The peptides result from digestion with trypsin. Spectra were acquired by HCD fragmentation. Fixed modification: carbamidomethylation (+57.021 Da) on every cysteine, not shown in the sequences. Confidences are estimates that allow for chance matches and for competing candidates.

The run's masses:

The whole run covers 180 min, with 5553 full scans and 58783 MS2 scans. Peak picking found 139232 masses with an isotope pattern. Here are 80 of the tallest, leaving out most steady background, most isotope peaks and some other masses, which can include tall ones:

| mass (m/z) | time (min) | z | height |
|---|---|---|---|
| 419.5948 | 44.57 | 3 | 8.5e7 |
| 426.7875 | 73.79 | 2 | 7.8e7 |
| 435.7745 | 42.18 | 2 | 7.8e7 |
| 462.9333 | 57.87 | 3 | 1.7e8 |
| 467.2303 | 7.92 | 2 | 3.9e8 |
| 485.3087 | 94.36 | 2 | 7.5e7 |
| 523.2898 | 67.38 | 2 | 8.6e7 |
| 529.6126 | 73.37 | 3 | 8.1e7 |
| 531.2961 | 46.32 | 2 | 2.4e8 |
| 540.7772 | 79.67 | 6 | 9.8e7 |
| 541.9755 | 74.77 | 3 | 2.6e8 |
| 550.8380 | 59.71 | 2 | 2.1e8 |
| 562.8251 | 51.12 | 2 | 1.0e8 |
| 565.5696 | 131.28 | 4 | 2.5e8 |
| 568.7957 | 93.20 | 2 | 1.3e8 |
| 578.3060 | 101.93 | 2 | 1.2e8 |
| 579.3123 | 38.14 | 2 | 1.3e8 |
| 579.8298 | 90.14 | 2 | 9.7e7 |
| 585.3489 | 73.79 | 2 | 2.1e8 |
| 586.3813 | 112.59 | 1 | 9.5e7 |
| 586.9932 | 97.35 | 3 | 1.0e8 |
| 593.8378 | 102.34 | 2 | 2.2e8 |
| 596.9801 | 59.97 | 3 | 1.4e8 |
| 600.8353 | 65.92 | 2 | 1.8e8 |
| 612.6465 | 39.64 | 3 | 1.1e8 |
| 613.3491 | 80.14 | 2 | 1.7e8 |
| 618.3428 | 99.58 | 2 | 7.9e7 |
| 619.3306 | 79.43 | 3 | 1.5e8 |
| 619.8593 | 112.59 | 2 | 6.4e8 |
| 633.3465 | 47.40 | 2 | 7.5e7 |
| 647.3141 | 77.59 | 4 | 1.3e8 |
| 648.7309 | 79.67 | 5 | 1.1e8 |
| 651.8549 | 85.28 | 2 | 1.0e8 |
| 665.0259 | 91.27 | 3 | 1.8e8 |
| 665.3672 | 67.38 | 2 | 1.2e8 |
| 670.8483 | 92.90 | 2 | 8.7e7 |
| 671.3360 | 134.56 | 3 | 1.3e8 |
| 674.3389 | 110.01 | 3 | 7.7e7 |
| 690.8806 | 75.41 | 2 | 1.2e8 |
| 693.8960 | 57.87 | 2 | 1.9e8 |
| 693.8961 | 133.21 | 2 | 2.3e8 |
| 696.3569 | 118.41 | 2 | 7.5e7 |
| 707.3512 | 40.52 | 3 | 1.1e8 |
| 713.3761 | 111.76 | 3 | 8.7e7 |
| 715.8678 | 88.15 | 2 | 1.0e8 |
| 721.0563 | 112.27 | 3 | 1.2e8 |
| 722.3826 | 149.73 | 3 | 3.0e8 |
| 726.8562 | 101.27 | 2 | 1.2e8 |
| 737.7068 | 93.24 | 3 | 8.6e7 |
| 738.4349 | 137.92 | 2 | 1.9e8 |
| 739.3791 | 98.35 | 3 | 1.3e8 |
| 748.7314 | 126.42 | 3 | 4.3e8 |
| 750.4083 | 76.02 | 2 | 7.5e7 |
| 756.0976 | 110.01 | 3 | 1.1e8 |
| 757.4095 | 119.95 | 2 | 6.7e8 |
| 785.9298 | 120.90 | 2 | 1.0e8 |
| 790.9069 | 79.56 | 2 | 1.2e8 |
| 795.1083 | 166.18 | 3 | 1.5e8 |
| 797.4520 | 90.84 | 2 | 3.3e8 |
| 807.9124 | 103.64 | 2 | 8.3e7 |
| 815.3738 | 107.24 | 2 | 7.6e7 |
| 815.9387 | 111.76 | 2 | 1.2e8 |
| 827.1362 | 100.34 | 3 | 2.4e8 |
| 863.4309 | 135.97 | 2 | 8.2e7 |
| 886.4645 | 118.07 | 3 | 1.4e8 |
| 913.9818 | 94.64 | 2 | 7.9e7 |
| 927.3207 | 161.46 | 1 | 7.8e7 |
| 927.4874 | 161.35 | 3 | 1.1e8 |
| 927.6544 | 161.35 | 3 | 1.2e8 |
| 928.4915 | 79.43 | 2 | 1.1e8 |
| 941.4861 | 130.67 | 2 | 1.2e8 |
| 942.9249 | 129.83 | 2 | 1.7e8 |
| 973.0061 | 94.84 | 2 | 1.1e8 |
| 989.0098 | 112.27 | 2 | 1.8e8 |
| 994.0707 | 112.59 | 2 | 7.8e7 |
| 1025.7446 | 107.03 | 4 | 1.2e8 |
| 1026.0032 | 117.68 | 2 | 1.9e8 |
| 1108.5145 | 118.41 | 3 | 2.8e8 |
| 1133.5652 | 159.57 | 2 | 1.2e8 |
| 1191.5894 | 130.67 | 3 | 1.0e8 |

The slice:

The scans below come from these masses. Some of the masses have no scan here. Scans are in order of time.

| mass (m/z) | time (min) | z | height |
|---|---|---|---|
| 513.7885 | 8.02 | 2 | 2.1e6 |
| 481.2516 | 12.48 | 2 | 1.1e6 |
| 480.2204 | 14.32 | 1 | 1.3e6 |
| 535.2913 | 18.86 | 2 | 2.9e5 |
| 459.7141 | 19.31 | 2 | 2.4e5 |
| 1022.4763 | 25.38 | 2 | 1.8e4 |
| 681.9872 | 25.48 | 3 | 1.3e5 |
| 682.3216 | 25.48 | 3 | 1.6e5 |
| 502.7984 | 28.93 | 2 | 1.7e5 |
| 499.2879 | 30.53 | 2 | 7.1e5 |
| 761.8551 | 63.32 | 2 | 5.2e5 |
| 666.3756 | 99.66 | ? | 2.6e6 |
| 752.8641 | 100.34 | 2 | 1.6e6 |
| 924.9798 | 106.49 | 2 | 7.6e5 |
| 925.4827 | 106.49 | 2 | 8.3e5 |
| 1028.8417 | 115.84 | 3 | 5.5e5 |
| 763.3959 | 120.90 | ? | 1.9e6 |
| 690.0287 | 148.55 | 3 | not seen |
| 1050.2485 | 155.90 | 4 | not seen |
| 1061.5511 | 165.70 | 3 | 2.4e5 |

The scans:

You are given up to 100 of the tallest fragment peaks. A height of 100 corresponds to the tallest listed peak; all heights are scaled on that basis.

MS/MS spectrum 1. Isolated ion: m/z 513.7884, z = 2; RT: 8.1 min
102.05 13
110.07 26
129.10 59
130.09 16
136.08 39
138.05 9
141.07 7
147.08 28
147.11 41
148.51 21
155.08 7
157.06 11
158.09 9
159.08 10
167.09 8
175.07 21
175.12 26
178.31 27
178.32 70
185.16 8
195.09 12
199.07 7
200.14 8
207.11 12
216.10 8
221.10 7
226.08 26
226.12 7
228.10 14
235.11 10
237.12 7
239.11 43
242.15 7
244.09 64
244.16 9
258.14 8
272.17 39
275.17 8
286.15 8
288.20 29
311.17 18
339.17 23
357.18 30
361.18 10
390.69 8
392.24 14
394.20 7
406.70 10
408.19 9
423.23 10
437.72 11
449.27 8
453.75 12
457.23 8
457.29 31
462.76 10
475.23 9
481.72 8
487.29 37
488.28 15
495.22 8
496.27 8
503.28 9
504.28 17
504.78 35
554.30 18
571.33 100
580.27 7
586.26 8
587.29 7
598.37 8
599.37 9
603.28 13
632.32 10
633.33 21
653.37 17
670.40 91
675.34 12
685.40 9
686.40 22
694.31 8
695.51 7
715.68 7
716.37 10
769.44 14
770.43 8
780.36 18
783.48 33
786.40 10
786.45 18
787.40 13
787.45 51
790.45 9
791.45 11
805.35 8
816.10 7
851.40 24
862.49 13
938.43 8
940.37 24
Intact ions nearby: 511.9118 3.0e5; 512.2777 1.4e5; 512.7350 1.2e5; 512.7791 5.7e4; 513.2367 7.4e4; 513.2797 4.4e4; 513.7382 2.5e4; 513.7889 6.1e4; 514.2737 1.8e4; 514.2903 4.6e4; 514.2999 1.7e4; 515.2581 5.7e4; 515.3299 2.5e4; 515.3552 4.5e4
Ion assignments: 571.33 [y5], 670.40 [y6], 244.09 [b2], 272.17 [y2], 504.78 [p-H2O²⁺], 783.48 [y7], 457.29 [y4], 357.18 [b3], 226.08 [b2-H2O], 175.12 [y1], 339.17 [b3-H2O], 554.30 [y5-NH3], 653.37 [y6-NH3], 392.24 [y7²⁺], 102.05 [a1], 158.09 [y1-NH3], 449.27 [y8²⁺], 216.10 [a2]
Top hit: ENIVNGKPR
Conf.: 99%

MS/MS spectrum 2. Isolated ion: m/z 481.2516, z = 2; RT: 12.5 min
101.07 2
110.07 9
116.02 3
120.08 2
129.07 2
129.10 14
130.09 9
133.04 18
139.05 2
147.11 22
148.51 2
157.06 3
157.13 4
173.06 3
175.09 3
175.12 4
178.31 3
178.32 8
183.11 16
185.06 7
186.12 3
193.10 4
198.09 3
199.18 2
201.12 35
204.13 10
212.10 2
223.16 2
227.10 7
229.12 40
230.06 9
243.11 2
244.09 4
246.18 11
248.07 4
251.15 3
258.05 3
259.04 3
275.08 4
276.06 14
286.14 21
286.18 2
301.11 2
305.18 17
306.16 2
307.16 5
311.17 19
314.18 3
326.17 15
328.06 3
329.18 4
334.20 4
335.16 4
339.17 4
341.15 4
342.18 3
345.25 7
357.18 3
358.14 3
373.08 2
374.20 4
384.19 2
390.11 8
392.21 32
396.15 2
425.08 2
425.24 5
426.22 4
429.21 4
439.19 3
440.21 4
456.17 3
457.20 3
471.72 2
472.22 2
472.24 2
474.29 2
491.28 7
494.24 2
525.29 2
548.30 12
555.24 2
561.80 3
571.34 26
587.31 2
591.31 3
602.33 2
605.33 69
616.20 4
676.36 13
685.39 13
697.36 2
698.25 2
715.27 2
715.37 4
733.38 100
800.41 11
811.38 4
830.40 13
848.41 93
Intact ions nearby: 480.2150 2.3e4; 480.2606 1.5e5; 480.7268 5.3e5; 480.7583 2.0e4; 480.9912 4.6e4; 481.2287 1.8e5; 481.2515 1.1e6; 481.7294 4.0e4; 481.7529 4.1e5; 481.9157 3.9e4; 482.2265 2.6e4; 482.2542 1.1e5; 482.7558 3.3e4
Ion assignments: 733.38 [y9], 848.41 [y10], 605.33 [y7], 229.12 [b2], 201.12 [a2], 392.21 [y4], 147.11 [y1], 286.14 [b3], 305.18 [y3], 129.10 [y1-H2O], 830.40 [y10-H2O], 676.36 [y8], 548.30 [y6], 204.13 [y2], 130.09 [y1-NH3], 491.28 [y5], 244.09 [DGA internal], 329.18 [a4], 339.17 [b4-H2O], 715.37 [y9-H2O], 374.20 [y4-H2O], 186.12 [y2-H2O], 357.18 [b4], 173.06 [DG internal], 301.11 [DGAG internal], 587.31 [y7-H2O], 129.07 [GA internal], 101.07 [GA-CO internal], 472.24 [p-H2O²⁺], 243.11 [GAGG internal]
Top hit: IDGAGGVSTGK
Conf.: 99%
Probable co-eluting peptide: CDNPEVVK (2+), giving 246.18 [y2], 276.06 [b2], 345.25 [y3], 390.11 [b3], 474.29 [y4], 571.34 [y5], 616.20 [b5], 685.39 [y6], 715.27 [b6], 800.41 [y7]

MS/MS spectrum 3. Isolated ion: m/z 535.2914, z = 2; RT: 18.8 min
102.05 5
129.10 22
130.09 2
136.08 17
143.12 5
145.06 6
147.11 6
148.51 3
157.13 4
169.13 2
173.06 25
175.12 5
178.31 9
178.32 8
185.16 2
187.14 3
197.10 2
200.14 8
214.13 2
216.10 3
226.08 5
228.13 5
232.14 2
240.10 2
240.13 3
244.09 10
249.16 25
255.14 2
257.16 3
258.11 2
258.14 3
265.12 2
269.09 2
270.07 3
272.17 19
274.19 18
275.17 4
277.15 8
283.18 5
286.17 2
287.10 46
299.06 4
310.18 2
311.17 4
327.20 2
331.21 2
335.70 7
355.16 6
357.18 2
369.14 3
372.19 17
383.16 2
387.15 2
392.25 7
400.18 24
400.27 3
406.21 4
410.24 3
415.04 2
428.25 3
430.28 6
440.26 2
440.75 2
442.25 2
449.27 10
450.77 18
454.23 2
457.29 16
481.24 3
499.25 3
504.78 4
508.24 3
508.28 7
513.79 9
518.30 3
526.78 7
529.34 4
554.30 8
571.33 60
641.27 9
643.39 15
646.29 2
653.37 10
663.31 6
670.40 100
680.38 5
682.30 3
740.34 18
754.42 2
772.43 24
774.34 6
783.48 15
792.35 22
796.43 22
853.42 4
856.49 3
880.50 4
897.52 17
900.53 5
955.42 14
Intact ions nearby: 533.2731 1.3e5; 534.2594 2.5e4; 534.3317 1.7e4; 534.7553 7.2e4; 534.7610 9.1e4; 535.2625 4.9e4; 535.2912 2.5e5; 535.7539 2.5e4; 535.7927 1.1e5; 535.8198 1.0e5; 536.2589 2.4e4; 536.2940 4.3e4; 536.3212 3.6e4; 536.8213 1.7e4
Compared with scan 1, the neutral mass is about 43.01 Da heavier. Recurring here: scan 1's y1, y2, y4, y5, y6, y7, y7²⁺ and y8²⁺. Shifted by that mass: scan 1's b2 to 287.10, b3 to 400.18.
Ion assignments: 670.40 [y6], 571.33 [y5], 287.10 [b2], 173.06 [b1], 400.18 [b3], 272.17 [y2], 372.19 [a3], 897.52 [y8], 457.29 [y4], 783.48 [y7], 449.27 [y8²⁺], 653.37 [y6-NH3], 200.14 [NI-CO internal], 554.30 [y5-NH3], 392.25 [y7²⁺], 526.78 [p-NH3²⁺], 335.70 [y6²⁺], 145.06 [a1], 283.18 [GKP internal], 175.12 [y1], 228.13 [NI internal], 102.05 [imm(E)], 880.50 [y8-NH3], 400.27 [y3], 481.24 [b4-H2O], 499.25 [b4], 270.07 [b2-NH3], 286.17 [y5²⁺], 383.16 [b3-NH3], 255.14 [y2-NH3], 269.09 [b2-H2O], 440.26 [y4-NH3], 440.75 [y8-NH3²⁺], 327.20 [NIV internal]
Top hit: [+43.0058]-ENIVNGKPR
Conf.: 90%

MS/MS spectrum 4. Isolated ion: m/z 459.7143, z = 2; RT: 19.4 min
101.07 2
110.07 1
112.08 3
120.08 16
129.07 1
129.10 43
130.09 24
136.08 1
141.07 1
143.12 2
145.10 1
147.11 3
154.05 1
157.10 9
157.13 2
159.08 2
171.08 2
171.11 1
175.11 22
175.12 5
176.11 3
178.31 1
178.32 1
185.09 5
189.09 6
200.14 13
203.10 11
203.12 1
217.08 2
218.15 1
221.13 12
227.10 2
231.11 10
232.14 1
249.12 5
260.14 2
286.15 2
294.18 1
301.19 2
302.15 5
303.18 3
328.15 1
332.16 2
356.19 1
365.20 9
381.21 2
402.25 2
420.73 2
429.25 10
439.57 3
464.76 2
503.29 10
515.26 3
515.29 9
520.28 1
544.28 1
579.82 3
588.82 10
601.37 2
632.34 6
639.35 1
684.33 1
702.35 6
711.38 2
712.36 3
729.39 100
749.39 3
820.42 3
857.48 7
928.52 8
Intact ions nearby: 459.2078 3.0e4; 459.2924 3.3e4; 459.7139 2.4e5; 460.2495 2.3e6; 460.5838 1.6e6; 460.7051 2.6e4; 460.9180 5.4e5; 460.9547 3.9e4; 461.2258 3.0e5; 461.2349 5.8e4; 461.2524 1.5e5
Ion assignments: 129.10 [y1-H2O], 130.09 [y1-NH3], 120.08 [imm(F)], 189.09 [a2], 702.35 [y6], 147.11 [y1], 217.08 [b2], 381.21 [y3], 294.18 [y2], 684.33 [y6-H2O], 544.28 [y4], 136.08 [imm(Y)]
Top hit: SEGTYSFK
Conf.: 90%
Probable co-eluting peptide: TTFTAKPETVQR (3+), giving 175.12 [y1], 203.10 [b2], 303.18 [y2], 402.25 [y3], 503.29 [y4], 632.34 [y5], 729.39 [y6], 857.48 [y7], 928.52 [y8]

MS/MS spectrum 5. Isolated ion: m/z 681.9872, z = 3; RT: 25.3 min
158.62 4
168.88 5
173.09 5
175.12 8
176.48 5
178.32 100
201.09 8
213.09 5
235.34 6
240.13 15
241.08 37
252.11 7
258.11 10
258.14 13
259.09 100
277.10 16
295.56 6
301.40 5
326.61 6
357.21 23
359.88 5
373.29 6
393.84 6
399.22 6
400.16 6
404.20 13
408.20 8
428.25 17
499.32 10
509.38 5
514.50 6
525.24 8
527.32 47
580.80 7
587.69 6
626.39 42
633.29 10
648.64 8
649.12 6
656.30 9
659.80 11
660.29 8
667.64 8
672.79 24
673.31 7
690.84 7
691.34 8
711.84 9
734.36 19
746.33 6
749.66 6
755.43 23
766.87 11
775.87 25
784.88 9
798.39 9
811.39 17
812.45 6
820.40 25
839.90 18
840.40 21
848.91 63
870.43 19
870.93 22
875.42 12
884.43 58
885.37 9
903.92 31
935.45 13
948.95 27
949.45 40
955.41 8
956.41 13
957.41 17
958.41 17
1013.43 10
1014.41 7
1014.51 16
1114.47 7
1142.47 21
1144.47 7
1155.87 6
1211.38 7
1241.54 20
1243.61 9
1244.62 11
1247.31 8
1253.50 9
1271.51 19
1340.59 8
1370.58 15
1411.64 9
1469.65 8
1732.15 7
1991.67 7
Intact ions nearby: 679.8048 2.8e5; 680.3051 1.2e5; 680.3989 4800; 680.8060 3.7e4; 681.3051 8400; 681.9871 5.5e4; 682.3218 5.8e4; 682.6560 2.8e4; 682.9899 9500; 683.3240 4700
Ion assignments: 259.09 [y2-H2O], 848.91 [b18²⁺], 884.43 [b19²⁺], 527.32 [b5], 626.39 [b6], 949.45 [b20²⁺+i], 948.95 [b20²⁺], 820.40 [b17²⁺], 775.87 [b16-H2O²⁺], 755.43 [b7], 357.21 [b3], 840.40 [b18-NH3²⁺], 734.36 [b15²⁺], 1271.51 [y14-H2O], 839.90 [b18-H2O²⁺], 811.39 [b17-H2O²⁺], 428.25 [b4], 277.10 [y2], 1014.51 [b10], 240.13 [b2-H2O], 258.14 [b2], 875.42 [b19-H2O²⁺], 1244.62 [b13+i], 258.11 [GAE internal], 499.32 [a5], 1243.61 [b13], 784.88 [b16²⁺], 201.09 [AE internal], 691.34 [b14²⁺+i], 690.84 [b14²⁺], 812.45 [b8], 399.22 [EVAV internal], 173.09 [TA internal]
Top hit: KEVAVVEGSDTGAHSTAGAEE
Conf.: 99%

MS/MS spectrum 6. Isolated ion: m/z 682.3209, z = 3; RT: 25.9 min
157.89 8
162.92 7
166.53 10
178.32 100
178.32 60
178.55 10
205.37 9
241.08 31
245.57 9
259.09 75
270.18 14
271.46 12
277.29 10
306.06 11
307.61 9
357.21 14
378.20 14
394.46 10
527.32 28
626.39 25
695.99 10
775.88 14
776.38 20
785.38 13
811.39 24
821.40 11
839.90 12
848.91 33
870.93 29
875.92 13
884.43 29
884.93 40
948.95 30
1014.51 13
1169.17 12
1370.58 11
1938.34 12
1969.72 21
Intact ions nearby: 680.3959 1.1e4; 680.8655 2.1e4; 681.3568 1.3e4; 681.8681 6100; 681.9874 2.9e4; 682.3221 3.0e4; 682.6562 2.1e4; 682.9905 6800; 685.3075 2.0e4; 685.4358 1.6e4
Ion assignments: 259.09 [y2-H2O], 884.93 [b19²⁺+i], 848.91 [b18²⁺], 948.95 [b20²⁺], 884.43 [b19²⁺], 527.32 [b5], 626.39 [b6], 811.39 [b17-H2O²⁺], 776.38 [b16-H2O²⁺+i], 270.18 [VAV internal], 357.21 [b3], 775.88 [b16-H2O²⁺], 875.92 [b19-NH3²⁺], 1014.51 [b10], 839.90 [b18-H2O²⁺]
Top hit: KEVAVVEGSDTGAHSTAGAEE selected as M+1
Conf.: 90%

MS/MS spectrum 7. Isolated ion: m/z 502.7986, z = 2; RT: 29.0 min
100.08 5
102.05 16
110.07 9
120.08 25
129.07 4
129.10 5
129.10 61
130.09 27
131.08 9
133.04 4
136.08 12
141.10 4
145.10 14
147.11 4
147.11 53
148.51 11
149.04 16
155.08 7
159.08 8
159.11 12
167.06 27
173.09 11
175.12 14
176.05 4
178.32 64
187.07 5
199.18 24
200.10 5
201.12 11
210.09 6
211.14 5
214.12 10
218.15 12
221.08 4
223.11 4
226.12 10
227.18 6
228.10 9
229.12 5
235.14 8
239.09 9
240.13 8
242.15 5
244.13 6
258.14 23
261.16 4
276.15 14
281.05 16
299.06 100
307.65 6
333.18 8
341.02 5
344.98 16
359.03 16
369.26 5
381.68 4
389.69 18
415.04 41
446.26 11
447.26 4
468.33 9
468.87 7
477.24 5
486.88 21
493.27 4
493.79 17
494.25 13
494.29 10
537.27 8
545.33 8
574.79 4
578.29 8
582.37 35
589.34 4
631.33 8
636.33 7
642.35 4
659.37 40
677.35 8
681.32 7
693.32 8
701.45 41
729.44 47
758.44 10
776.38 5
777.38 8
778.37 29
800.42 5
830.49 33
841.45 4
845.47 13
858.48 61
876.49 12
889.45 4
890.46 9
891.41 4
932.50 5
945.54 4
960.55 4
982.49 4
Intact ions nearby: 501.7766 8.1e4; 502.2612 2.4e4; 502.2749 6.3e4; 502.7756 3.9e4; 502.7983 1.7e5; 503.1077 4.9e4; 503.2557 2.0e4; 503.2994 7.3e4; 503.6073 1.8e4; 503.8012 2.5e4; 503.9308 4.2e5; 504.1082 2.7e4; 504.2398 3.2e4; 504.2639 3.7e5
Ion assignments: 858.48 [b8], 129.10 [y1-H2O], 147.11 [y1], 729.44 [b7], 701.45 [a7], 582.37 [b6], 830.49 [a8], 130.09 [y1-NH3], 120.08 [imm(F)], 258.14 [y2-H2O], 493.79 [p-H2O²⁺], 102.05 [imm(E)], 276.15 [y2], 494.29 [p-NH3²⁺], 214.12 [VGG internal], 468.33 [b4], 537.27 [y5], 636.33 [y6], 369.26 [b3], 841.45 [b8-NH3]
Top hit: RLVVGGFEK
Conf.: 95%

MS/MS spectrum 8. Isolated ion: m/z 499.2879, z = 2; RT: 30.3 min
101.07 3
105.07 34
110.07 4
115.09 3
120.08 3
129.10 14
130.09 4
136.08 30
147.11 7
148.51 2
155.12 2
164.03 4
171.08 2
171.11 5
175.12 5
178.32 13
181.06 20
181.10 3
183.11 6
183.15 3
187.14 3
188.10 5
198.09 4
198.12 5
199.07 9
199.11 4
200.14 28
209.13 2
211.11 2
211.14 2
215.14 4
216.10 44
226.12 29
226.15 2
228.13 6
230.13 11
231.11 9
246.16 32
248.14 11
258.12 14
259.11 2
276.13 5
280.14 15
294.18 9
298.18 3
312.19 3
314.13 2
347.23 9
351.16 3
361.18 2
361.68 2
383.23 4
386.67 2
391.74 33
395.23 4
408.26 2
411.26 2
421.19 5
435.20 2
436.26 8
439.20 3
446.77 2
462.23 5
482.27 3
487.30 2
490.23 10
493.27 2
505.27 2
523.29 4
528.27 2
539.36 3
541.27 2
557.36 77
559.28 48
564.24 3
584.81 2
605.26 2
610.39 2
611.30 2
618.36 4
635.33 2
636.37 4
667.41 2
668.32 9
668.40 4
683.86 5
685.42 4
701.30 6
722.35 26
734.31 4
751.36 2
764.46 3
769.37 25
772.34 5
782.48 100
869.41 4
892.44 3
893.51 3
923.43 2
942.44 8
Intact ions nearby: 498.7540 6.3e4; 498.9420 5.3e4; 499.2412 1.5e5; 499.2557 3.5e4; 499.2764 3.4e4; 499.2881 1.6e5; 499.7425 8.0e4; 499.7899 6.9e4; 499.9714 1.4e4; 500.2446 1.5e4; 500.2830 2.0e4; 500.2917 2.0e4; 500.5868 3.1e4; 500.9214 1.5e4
Ion assignments: 782.48 [y7], 557.36 [y5], 216.10 [b2], 391.74 [y7²⁺], 129.10 [y1-H2O], 347.23 [y3], 199.07 [b2-NH3], 436.26 [PQPI internal], 147.11 [y1], 188.10 [a2], 130.09 [y1-NH3], 523.29 [PQPIS internal], 668.40 [y6-NH3], 636.37 [PQPISL internal], 198.09 [b2-H2O], 685.42 [y6], 383.23 [y7-NH3²⁺], 893.51 [y8-NH3], 539.36 [y5-H2O], 764.46 [y7-H2O], 298.18 [PIS internal], 101.07 [imm(Q)], 667.41 [y6-H2O], 411.26 [PISL internal], 446.77 [y8-H2O²⁺]
Top hit: SQPQPISLK
Conf.: 85%
Probable co-eluting peptide: QFYPTDAR (2+), giving 175.12 [y1], 246.16 [y2], 276.13 [b2], 361.18 [y3], 439.20 [b3], 462.23 [y4], 559.28 [y5], 722.35 [y6], 869.41 [y7]

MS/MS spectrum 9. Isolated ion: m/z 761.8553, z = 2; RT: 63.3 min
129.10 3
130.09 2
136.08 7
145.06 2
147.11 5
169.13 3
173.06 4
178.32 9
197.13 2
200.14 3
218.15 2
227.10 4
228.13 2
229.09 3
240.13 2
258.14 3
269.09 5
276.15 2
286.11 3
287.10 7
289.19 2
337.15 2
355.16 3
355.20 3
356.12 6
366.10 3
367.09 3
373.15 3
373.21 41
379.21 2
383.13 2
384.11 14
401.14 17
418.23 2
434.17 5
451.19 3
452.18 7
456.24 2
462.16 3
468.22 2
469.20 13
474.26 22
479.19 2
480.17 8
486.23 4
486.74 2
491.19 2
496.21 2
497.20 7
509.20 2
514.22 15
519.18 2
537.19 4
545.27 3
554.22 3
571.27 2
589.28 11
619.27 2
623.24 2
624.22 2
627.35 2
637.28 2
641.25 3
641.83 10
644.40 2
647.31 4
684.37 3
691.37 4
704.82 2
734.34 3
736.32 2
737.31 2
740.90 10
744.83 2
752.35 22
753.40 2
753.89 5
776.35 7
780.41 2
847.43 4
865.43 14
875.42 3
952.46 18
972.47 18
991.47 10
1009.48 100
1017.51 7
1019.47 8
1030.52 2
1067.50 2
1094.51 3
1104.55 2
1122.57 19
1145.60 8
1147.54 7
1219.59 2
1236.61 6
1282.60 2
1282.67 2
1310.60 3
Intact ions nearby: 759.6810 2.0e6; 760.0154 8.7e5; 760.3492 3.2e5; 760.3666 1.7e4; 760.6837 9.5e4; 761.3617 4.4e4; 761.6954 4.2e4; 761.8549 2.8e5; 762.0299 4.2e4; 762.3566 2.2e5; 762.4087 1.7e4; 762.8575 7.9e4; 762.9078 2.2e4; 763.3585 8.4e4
Ion assignments: 1009.48 [y9], 373.21 [y3], 752.35 [y6], 474.26 [y4], 1122.57 [y10], 952.46 [y8], 401.14 [b4], 514.22 [b5], 865.43 [y7], 384.11 [b4-NH3], 589.28 [y5], 991.47 [y9-H2O], 287.10 [b3], 497.20 [b5-NH3], 136.08 [imm(Y)], 1236.61 [y11], 147.11 [y1], 269.09 [b3-H2O], 227.10 [PE internal], 173.06 [b2], 486.23 [a5], 129.10 [y1-H2O], 229.09 [NN internal], 641.25 [b7-NH3], 200.14 [NL-CO internal], 554.22 [b6-NH3], 355.20 [y3-H2O], 286.11 [GNN internal], 258.14 [y2-H2O], 734.34 [y6-H2O], 373.15 [a4], 1219.59 [y11-NH3], 496.21 [b5-H2O], 383.13 [b4-H2O], 228.13 [NL internal], 571.27 [y5-H2O], 456.24 [y4-H2O], 276.15 [y2], 1104.55 [y10-H2O], 130.09 [y1-NH3], 468.22 [y8-NH3²⁺], 145.06 [a2]
Top hit: DGNNLGSLYDTPEK
Conf.: 99%

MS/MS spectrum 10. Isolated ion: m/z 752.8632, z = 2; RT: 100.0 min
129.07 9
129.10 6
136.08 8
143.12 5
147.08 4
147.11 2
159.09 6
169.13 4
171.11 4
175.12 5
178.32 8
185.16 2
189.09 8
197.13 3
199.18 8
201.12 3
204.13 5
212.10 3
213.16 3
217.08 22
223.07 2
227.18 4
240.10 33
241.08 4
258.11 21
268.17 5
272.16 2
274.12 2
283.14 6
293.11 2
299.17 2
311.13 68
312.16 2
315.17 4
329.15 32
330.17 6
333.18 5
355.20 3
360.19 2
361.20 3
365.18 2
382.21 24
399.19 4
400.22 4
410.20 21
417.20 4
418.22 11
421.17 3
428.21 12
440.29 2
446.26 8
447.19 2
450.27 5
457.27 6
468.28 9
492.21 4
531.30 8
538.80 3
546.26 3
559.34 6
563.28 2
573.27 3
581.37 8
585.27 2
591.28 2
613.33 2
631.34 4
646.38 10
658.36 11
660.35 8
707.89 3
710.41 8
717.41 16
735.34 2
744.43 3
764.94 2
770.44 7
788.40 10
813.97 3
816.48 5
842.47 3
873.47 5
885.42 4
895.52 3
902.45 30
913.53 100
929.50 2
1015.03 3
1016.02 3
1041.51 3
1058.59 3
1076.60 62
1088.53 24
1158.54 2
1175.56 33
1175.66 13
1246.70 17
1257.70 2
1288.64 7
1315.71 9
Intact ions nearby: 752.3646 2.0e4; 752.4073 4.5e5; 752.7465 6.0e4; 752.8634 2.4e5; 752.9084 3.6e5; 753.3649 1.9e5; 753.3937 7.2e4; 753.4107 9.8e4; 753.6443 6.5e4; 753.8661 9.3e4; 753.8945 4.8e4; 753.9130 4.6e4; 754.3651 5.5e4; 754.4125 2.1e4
Ion assignments: 1175.56 [y9], 902.45 [y7], 1088.53 [y8], 217.08 [b2], 418.22 [y3], 788.40 [y6], 531.30 [y4], 660.35 [y5], 189.09 [a2], 1288.64 [y10], 330.17 [b3], 159.09 [imm(W)], 175.12 [y1], 885.42 [y7-NH3], 417.20 [b4], 399.19 [b4-H2O], 361.20 [y2], 1158.54 [y9-NH3], 585.27 [b5-H2O], 312.16 [b3-H2O]
Top hit: SELSWNQELGWR
Conf.: 99%
Probable co-eluting peptide: EQAVYPVASLIEGK (2+), giving 147.11 [y1], 204.13 [y2], 258.11 [b2], 329.15 [b3], 333.18 [y3], 428.21 [b4], 446.26 [y4], 559.34 [y5], 591.28 [b5], 646.38 [y6], 717.41 [y7], 816.48 [y8], 913.53 [y9], 1076.60 [y10], 1175.66 [y11], 1246.70 [y12]

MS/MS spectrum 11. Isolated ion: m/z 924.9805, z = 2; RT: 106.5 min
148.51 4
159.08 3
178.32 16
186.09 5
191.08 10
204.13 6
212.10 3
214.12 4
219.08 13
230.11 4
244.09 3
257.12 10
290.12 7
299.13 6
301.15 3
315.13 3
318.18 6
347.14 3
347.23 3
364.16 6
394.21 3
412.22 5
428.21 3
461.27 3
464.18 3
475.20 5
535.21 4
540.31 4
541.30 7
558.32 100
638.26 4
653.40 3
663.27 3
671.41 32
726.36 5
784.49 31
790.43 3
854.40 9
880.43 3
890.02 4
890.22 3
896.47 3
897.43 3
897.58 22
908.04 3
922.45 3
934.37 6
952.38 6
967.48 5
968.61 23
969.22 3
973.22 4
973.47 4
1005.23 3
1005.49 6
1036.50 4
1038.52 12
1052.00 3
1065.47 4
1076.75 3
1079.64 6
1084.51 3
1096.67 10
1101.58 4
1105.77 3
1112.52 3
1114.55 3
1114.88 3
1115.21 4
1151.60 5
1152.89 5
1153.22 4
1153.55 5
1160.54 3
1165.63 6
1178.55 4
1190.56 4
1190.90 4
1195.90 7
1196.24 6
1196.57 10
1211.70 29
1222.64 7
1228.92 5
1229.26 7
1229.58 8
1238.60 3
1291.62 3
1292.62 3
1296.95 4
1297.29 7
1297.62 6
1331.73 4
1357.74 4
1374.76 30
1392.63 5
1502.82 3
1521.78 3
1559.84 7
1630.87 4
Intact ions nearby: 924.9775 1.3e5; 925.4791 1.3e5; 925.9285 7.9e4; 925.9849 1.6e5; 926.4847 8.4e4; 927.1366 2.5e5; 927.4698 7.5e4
Ion assignments: 558.32 [y5], 671.41 [y6], 784.49 [y7], 1374.76 [y12], 1211.70 [y11], 968.61 [y9], 897.58 [y8], 219.08 [b2], 257.12 [AGQ internal], 1096.67 [y10], 191.08 [a2], 290.12 [b3], 1559.84 [y14], 541.30 [y5-NH3], 952.38 [b9], 934.37 [b9-H2O], 1079.64 [y10-NH3], 299.13 [PNS internal], 412.22 [LPNS internal], 186.09 [GQ internal], 475.20 [b5], 540.31 [y5-H2O], 1178.55 [b11], 638.26 [b6], 1630.87 [y15], 535.21 [QYDQ internal], 1357.74 [y12-NH3], 1065.47 [b10], 653.40 [y6-H2O], 1292.62 [b12+i], 428.21 [DQAI internal], 347.14 [b4], 1502.82 [y13], 347.23 [y3], 1160.54 [b11-H2O], 212.10 [PN internal], 315.13 [DQA internal], 244.09 [DQ internal], 461.27 [y4], 1114.55 [b11-CH4SO], 1291.62 [b12], 464.18 [GQYD internal]
Top hit: AM[+15.9949]AGQYDQAILLPNSLK
Conf.: 85%
Alternatives: SMAGQYDQAILLPNSLK (5%)

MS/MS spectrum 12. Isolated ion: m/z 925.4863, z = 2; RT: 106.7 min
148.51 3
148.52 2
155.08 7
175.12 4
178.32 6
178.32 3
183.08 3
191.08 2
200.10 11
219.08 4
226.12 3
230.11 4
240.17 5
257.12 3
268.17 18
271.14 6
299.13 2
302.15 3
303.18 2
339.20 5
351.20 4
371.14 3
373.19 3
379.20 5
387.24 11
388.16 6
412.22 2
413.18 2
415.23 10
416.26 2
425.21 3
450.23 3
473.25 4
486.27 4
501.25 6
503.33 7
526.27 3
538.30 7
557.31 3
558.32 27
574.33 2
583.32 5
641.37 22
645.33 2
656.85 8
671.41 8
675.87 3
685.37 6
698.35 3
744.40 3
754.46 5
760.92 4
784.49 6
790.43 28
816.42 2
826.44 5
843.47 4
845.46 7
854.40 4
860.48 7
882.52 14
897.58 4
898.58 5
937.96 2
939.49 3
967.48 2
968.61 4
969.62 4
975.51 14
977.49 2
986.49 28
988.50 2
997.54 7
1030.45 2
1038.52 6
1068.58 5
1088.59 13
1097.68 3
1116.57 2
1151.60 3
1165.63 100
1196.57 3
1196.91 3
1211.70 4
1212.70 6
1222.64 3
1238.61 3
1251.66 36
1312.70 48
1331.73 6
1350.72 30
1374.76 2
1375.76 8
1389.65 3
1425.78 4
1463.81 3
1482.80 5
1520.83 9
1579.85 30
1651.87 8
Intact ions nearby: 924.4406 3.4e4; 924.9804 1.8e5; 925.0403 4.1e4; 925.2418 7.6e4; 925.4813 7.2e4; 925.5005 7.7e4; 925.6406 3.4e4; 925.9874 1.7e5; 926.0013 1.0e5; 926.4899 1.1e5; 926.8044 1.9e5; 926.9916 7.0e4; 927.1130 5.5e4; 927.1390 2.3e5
Ion assignments: 558.32 [y5], 1375.76 [y12+i], 671.41 [y6], 1212.70 [y11+i], 784.49 [y7], 898.58 [y8+i], 969.62 [y9+i], 897.58 [y8], 1211.70 [y11], 219.08 [b2], 968.61 [y9], 191.08 [a2], 1374.76 [y12]
Top hit: SMAGQYDQAILLPNSLK selected as M+1
Conf.: 60%
Alternatives: AM[+15.9949]AGQYDQAILLPNSLK selected as M+1 (15%)

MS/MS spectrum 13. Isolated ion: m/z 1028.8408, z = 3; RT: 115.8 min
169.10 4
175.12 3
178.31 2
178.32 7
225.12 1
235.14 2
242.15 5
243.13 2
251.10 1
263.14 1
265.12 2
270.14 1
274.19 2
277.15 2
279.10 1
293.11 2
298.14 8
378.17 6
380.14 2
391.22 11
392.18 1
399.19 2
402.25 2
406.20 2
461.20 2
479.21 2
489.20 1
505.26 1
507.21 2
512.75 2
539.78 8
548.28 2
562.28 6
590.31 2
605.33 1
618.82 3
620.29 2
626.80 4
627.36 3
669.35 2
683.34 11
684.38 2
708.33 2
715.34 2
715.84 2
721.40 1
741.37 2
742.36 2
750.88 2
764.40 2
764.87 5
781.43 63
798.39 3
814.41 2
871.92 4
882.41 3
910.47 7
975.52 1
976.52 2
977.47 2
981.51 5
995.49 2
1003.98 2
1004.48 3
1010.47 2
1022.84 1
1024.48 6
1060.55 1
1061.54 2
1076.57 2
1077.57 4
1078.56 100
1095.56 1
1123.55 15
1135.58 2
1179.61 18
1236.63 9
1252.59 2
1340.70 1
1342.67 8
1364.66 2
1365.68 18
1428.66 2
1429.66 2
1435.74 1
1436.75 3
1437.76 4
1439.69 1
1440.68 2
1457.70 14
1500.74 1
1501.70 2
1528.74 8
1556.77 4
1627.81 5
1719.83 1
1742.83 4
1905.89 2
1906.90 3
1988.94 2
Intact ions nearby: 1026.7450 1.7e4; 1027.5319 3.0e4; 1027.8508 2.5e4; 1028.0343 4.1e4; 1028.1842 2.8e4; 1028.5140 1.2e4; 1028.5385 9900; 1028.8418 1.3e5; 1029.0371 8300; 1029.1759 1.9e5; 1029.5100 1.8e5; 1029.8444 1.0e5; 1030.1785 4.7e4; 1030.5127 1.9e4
Ion assignments: 1078.56 [y10], 781.43 [y7], 1179.61 [y11], 1365.68 [b13], 1123.55 [b11], 1457.70 [y13], 683.34 [b13²⁺], 391.22 [y7²⁺], 1236.63 [b12], 539.78 [y10²⁺], 1342.67 [y12], 1528.74 [b14], 298.14 [PAE internal], 910.47 [y8], 562.28 [b11²⁺], 1024.48 [b10], 378.17 [YVD internal], 764.87 [b14²⁺], 981.51 [y9], 242.15 [b2], 1627.81 [b15], 1742.83 [b16], 1556.77 [y14], 871.92 [b16²⁺], 169.10 [PA internal], 1004.48 [b18²⁺+i], 175.12 [y1], 618.82 [b12²⁺], 798.39 [b8], 627.36 [y5], 1906.90 [b17+i], 590.31 [y11²⁺], 764.40 [y7-NH3], 684.38 [y6], 1988.94 [b18-H2O], 512.75 [b10²⁺], 380.14 [DYT internal], 406.20 [LEY internal], 1003.98 [b18²⁺], 1905.89 [b17], 265.12 [YT internal], 399.19 [TPAE internal], 274.19 [y2], 1061.54 [y10-NH3], 507.21 [EYVD internal], 235.14 [YV-CO internal], 402.25 [y3], 479.21 [VDYT internal], 741.37 [b7], 243.13 [LE internal], 814.41 [b15²⁺], 1440.68 [y13-NH3], 293.11 [EY internal], 392.18 [EYV internal], 1500.74 [a14], 263.14 [YV internal], 1022.84 [p-H2O³⁺], 1719.83 [y15], 1095.56 [a11], 270.14 [TPA internal], 251.10 [DY-CO internal], 1060.55 [y10-H2O], 1439.69 [y13-H2O], 279.10 [DY internal], 225.12 [b2-NH3], 505.26 [VLEY internal]
Top hit: IQFSAHGGPEVLEYVDYTPAEPGPQQVR
Conf.: 99%

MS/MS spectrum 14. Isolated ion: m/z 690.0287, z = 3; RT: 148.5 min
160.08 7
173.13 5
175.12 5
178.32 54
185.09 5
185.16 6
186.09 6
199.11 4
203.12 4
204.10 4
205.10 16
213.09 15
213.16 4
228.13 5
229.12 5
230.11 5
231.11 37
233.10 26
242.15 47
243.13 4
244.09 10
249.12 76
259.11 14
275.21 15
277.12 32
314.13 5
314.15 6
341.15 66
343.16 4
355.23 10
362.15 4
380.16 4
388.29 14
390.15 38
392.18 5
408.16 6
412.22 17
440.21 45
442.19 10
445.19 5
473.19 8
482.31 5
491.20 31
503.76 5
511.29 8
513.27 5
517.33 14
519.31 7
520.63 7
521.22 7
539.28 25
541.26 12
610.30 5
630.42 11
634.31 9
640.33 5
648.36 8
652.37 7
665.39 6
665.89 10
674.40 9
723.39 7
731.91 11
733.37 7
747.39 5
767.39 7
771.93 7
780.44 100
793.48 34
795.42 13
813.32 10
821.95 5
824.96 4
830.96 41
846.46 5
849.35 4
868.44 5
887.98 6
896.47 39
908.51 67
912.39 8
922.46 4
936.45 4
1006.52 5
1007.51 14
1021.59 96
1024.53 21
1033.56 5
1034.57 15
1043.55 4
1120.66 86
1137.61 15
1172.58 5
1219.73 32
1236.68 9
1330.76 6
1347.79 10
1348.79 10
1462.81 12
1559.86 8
Ion assignments: 780.44 [y13²⁺], 1021.59 [y8], 1120.66 [y9], 249.12 [a2], 908.51 [y7], 341.15 [PDQ internal], 440.21 [PDQV internal], 830.96 [y14²⁺], 896.47 [y15²⁺], 390.15 [b3-H2O], 793.48 [y6], 1219.73 [y10], 277.12 [b2], 491.20 [b4-H2O], 233.10 [MT internal], 539.28 [PDQVV internal], 205.10 [MT-CO internal], 213.09 [PD internal], 275.21 [y2], 517.33 [y4], 259.11 [b2-H2O], 388.29 [y3], 1462.81 [y12], 630.42 [y5], 731.91 [y12²⁺], 442.19 [TPDQ internal], 1348.79 [y11+i], 244.09 [DQ internal], 1347.79 [y11], 665.89 [y11-NH3²⁺], 674.40 [y11²⁺], 1559.86 [y13], 652.37 [PDQVVI internal], 521.22 [DYLE internal], 771.93 [y13-NH3²⁺], 408.16 [b3], 1330.76 [y11-NH3], 185.16 [VI-CO internal], 665.39 [y11-H2O²⁺], 314.13 [TPD internal], 228.13 [QV internal], 185.09 [PD-CO internal], 821.95 [y14-H2O²⁺], 392.18 [IDY internal], 229.12 [ID internal], 343.16 [DQV internal], 213.16 [VI internal], 199.11 [TP internal], 380.16 [a3], 849.35 [b7], 243.13 [LE internal]
Top hit: EFMTPDQVVIDYLELKK
Conf.: 75%
Alternatives: EFMTPDQVVIDYIELKK (25%)

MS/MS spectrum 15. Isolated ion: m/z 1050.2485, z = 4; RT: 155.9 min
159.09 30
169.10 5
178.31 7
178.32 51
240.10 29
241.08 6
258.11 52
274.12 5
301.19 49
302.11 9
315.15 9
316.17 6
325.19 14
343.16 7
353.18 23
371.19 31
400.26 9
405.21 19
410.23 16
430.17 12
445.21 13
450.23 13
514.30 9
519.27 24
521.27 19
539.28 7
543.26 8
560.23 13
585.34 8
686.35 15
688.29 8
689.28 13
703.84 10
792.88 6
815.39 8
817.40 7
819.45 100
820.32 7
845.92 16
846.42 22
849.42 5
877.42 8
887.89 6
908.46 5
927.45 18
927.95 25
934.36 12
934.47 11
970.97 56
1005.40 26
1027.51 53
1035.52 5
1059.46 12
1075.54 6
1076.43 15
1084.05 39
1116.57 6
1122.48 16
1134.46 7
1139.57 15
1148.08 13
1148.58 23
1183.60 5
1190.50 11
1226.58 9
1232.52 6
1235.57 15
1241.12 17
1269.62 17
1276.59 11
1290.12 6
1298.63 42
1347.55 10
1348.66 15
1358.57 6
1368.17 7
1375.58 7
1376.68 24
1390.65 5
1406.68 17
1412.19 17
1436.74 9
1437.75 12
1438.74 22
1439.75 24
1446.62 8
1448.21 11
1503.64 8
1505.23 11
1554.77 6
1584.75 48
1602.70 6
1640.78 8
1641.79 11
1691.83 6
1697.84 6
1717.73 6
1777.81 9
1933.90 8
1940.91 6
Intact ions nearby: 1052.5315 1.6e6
Ion assignments: 819.45 [y8], 970.97 [y19²⁺], 1027.51 [y20²⁺], 258.11 [b2], 301.19 [y3], 1298.63 [y24²⁺], 1084.05 [y21²⁺], 371.19 [b3], 159.09 [imm(W)], 240.10 [b2-H2O], 927.95 [y18²⁺+i], 519.27 [PHANV internal], 1376.68 [y26²⁺], 353.18 [b3-H2O], 1148.58 [y22²⁺+i], 846.42 [y17²⁺+i], 521.27 [b5-H2O], 927.45 [y18²⁺], 1241.12 [y23²⁺], 1406.68 [y13], 1269.62 [y12], 1412.19 [y27²⁺], 845.92 [y17²⁺], 410.23 [y8²⁺], 1139.57 [y22-NH3²⁺], 686.35 [b6], 689.28 [PAFEDE internal], 1148.08 [y22²⁺], 445.21 [PAFE internal], 450.23 [b4-H2O], 560.23 [PAFED internal], 1059.46 [b9], 430.17 [DWQ internal], 934.47 [y9], 1190.50 [b10], 1276.59 [y36³⁺], 703.84 [y13²⁺], 302.11 [DW internal], 400.26 [y4], 514.30 [y5], 315.15 [WQ internal], 543.26 [DWQL internal], 815.39 [b7], 1503.64 [b14], 1446.62 [b13], 585.34 [y6], 539.28 [b5], 817.40 [y16²⁺], 1375.58 [b12], 343.16 [AGVD internal], 1368.17 [y26-NH3²⁺], 1602.70 [b15], 1290.12 [y24-NH3²⁺], 1075.54 [y21-NH3²⁺], 316.17 [PAF internal], 1717.73 [b16], 1940.91 [y19], 241.08 [b2-NH3], 1035.52 [y10], 169.10 [PA internal], 274.12 [DW-CO internal]
Top hit: EQLPAFEDEMNAAGVDWQLLSYGGAVHSFTDPHANVPGK
Conf.: 99%

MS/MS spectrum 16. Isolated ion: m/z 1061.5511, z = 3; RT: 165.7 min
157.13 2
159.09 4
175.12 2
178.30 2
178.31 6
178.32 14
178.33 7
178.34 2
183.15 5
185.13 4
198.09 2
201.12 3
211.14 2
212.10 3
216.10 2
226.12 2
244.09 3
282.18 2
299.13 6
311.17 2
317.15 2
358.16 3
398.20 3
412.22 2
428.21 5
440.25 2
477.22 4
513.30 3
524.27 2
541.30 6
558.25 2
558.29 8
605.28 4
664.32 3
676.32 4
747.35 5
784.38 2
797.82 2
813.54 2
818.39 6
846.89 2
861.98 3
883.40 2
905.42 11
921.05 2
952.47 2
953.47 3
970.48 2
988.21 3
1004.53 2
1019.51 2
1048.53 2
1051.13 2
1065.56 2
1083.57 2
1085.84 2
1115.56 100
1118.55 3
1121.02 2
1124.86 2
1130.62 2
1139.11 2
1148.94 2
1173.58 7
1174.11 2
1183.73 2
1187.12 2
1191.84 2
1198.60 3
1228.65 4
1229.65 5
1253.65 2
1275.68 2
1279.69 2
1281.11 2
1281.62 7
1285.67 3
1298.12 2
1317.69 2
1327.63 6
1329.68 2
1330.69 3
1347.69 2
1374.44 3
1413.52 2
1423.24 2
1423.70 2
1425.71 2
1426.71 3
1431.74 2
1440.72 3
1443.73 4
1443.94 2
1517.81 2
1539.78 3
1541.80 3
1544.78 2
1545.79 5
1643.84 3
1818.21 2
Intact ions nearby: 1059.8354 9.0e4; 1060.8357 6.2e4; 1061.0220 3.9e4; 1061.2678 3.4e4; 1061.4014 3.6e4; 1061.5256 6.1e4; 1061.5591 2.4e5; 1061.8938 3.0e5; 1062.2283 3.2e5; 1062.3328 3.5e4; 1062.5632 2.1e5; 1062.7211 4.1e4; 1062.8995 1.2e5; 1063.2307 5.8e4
Ion assignments: 1115.56 [y11], 905.42 [y9], 558.29 [y11²⁺], 541.30 [b5], 1327.63 [b12], 299.13 [TNT-H2O internal], 818.39 [y8], 1229.65 [y12+i], 428.21 [b4], 183.15 [IP-CO internal], 747.35 [y7], 477.22 [y4], 676.32 [y6], 1228.65 [y12], 605.28 [y5], 1443.73 [y14], 185.13 [b2], 358.16 [LDE internal], 1440.72 [b13], 1330.69 [y13+i], 244.09 [EN internal], 1539.78 [b14], 201.12 [VT internal], 1198.60 [b11], 1426.71 [y14-NH3], 513.30 [a5], 157.13 [a2], 1423.70 [b13-NH3], 198.09 [TN-H2O internal], 211.14 [IP internal], 1544.78 [y15], 216.10 [TN internal], 784.38 [b7], 175.12 [y1], 317.15 [TNT internal], 1083.57 [b10], 1329.68 [y13], 970.48 [b9], 952.47 [b9-H2O], 1065.56 [b10-H2O], 524.27 [b5-NH3], 440.25 [PLSAA internal]
Top hit: AIENIENSVLDELVVTNTIPLSAAAQACAR
Conf.: 99%

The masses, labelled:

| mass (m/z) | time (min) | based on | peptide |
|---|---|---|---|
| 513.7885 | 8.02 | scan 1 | ENIVNGKPR |
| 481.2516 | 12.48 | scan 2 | IDGAGGVSTGK |
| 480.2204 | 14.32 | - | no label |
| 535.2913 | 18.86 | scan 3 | [+43.0058]-ENIVNGKPR |
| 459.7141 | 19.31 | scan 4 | SEGTYSFK |
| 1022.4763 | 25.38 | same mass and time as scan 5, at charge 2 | KEVAVVEGSDTGAHSTAGAEE |
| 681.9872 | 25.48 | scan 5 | KEVAVVEGSDTGAHSTAGAEE |
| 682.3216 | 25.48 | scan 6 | KEVAVVEGSDTGAHSTAGAEE selected as M+1 |
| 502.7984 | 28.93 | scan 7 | RLVVGGFEK |
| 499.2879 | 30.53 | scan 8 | SQPQPISLK |
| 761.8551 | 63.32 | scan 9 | DGNNLGSLYDTPEK |
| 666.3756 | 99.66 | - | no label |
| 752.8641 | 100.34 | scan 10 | SELSWNQELGWR |
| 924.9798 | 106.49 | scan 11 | AM[+15.9949]AGQYDQAILLPNSLK |
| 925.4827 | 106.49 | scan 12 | SMAGQYDQAILLPNSLK selected as M+1 (uncertain) |
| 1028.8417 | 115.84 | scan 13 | IQFSAHGGPEVLEYVDYTPAEPGPQQVR |
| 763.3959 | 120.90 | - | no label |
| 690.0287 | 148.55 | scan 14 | EFMTPDQVVIDYLELKK (I or L uncertain) |
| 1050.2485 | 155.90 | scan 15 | EQLPAFEDEMNAAGVDWQLLSYGGAVHSFTDPHANVPGK |
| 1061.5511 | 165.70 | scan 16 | AIENIENSVLDELVVTNTIPLSAAAQACAR |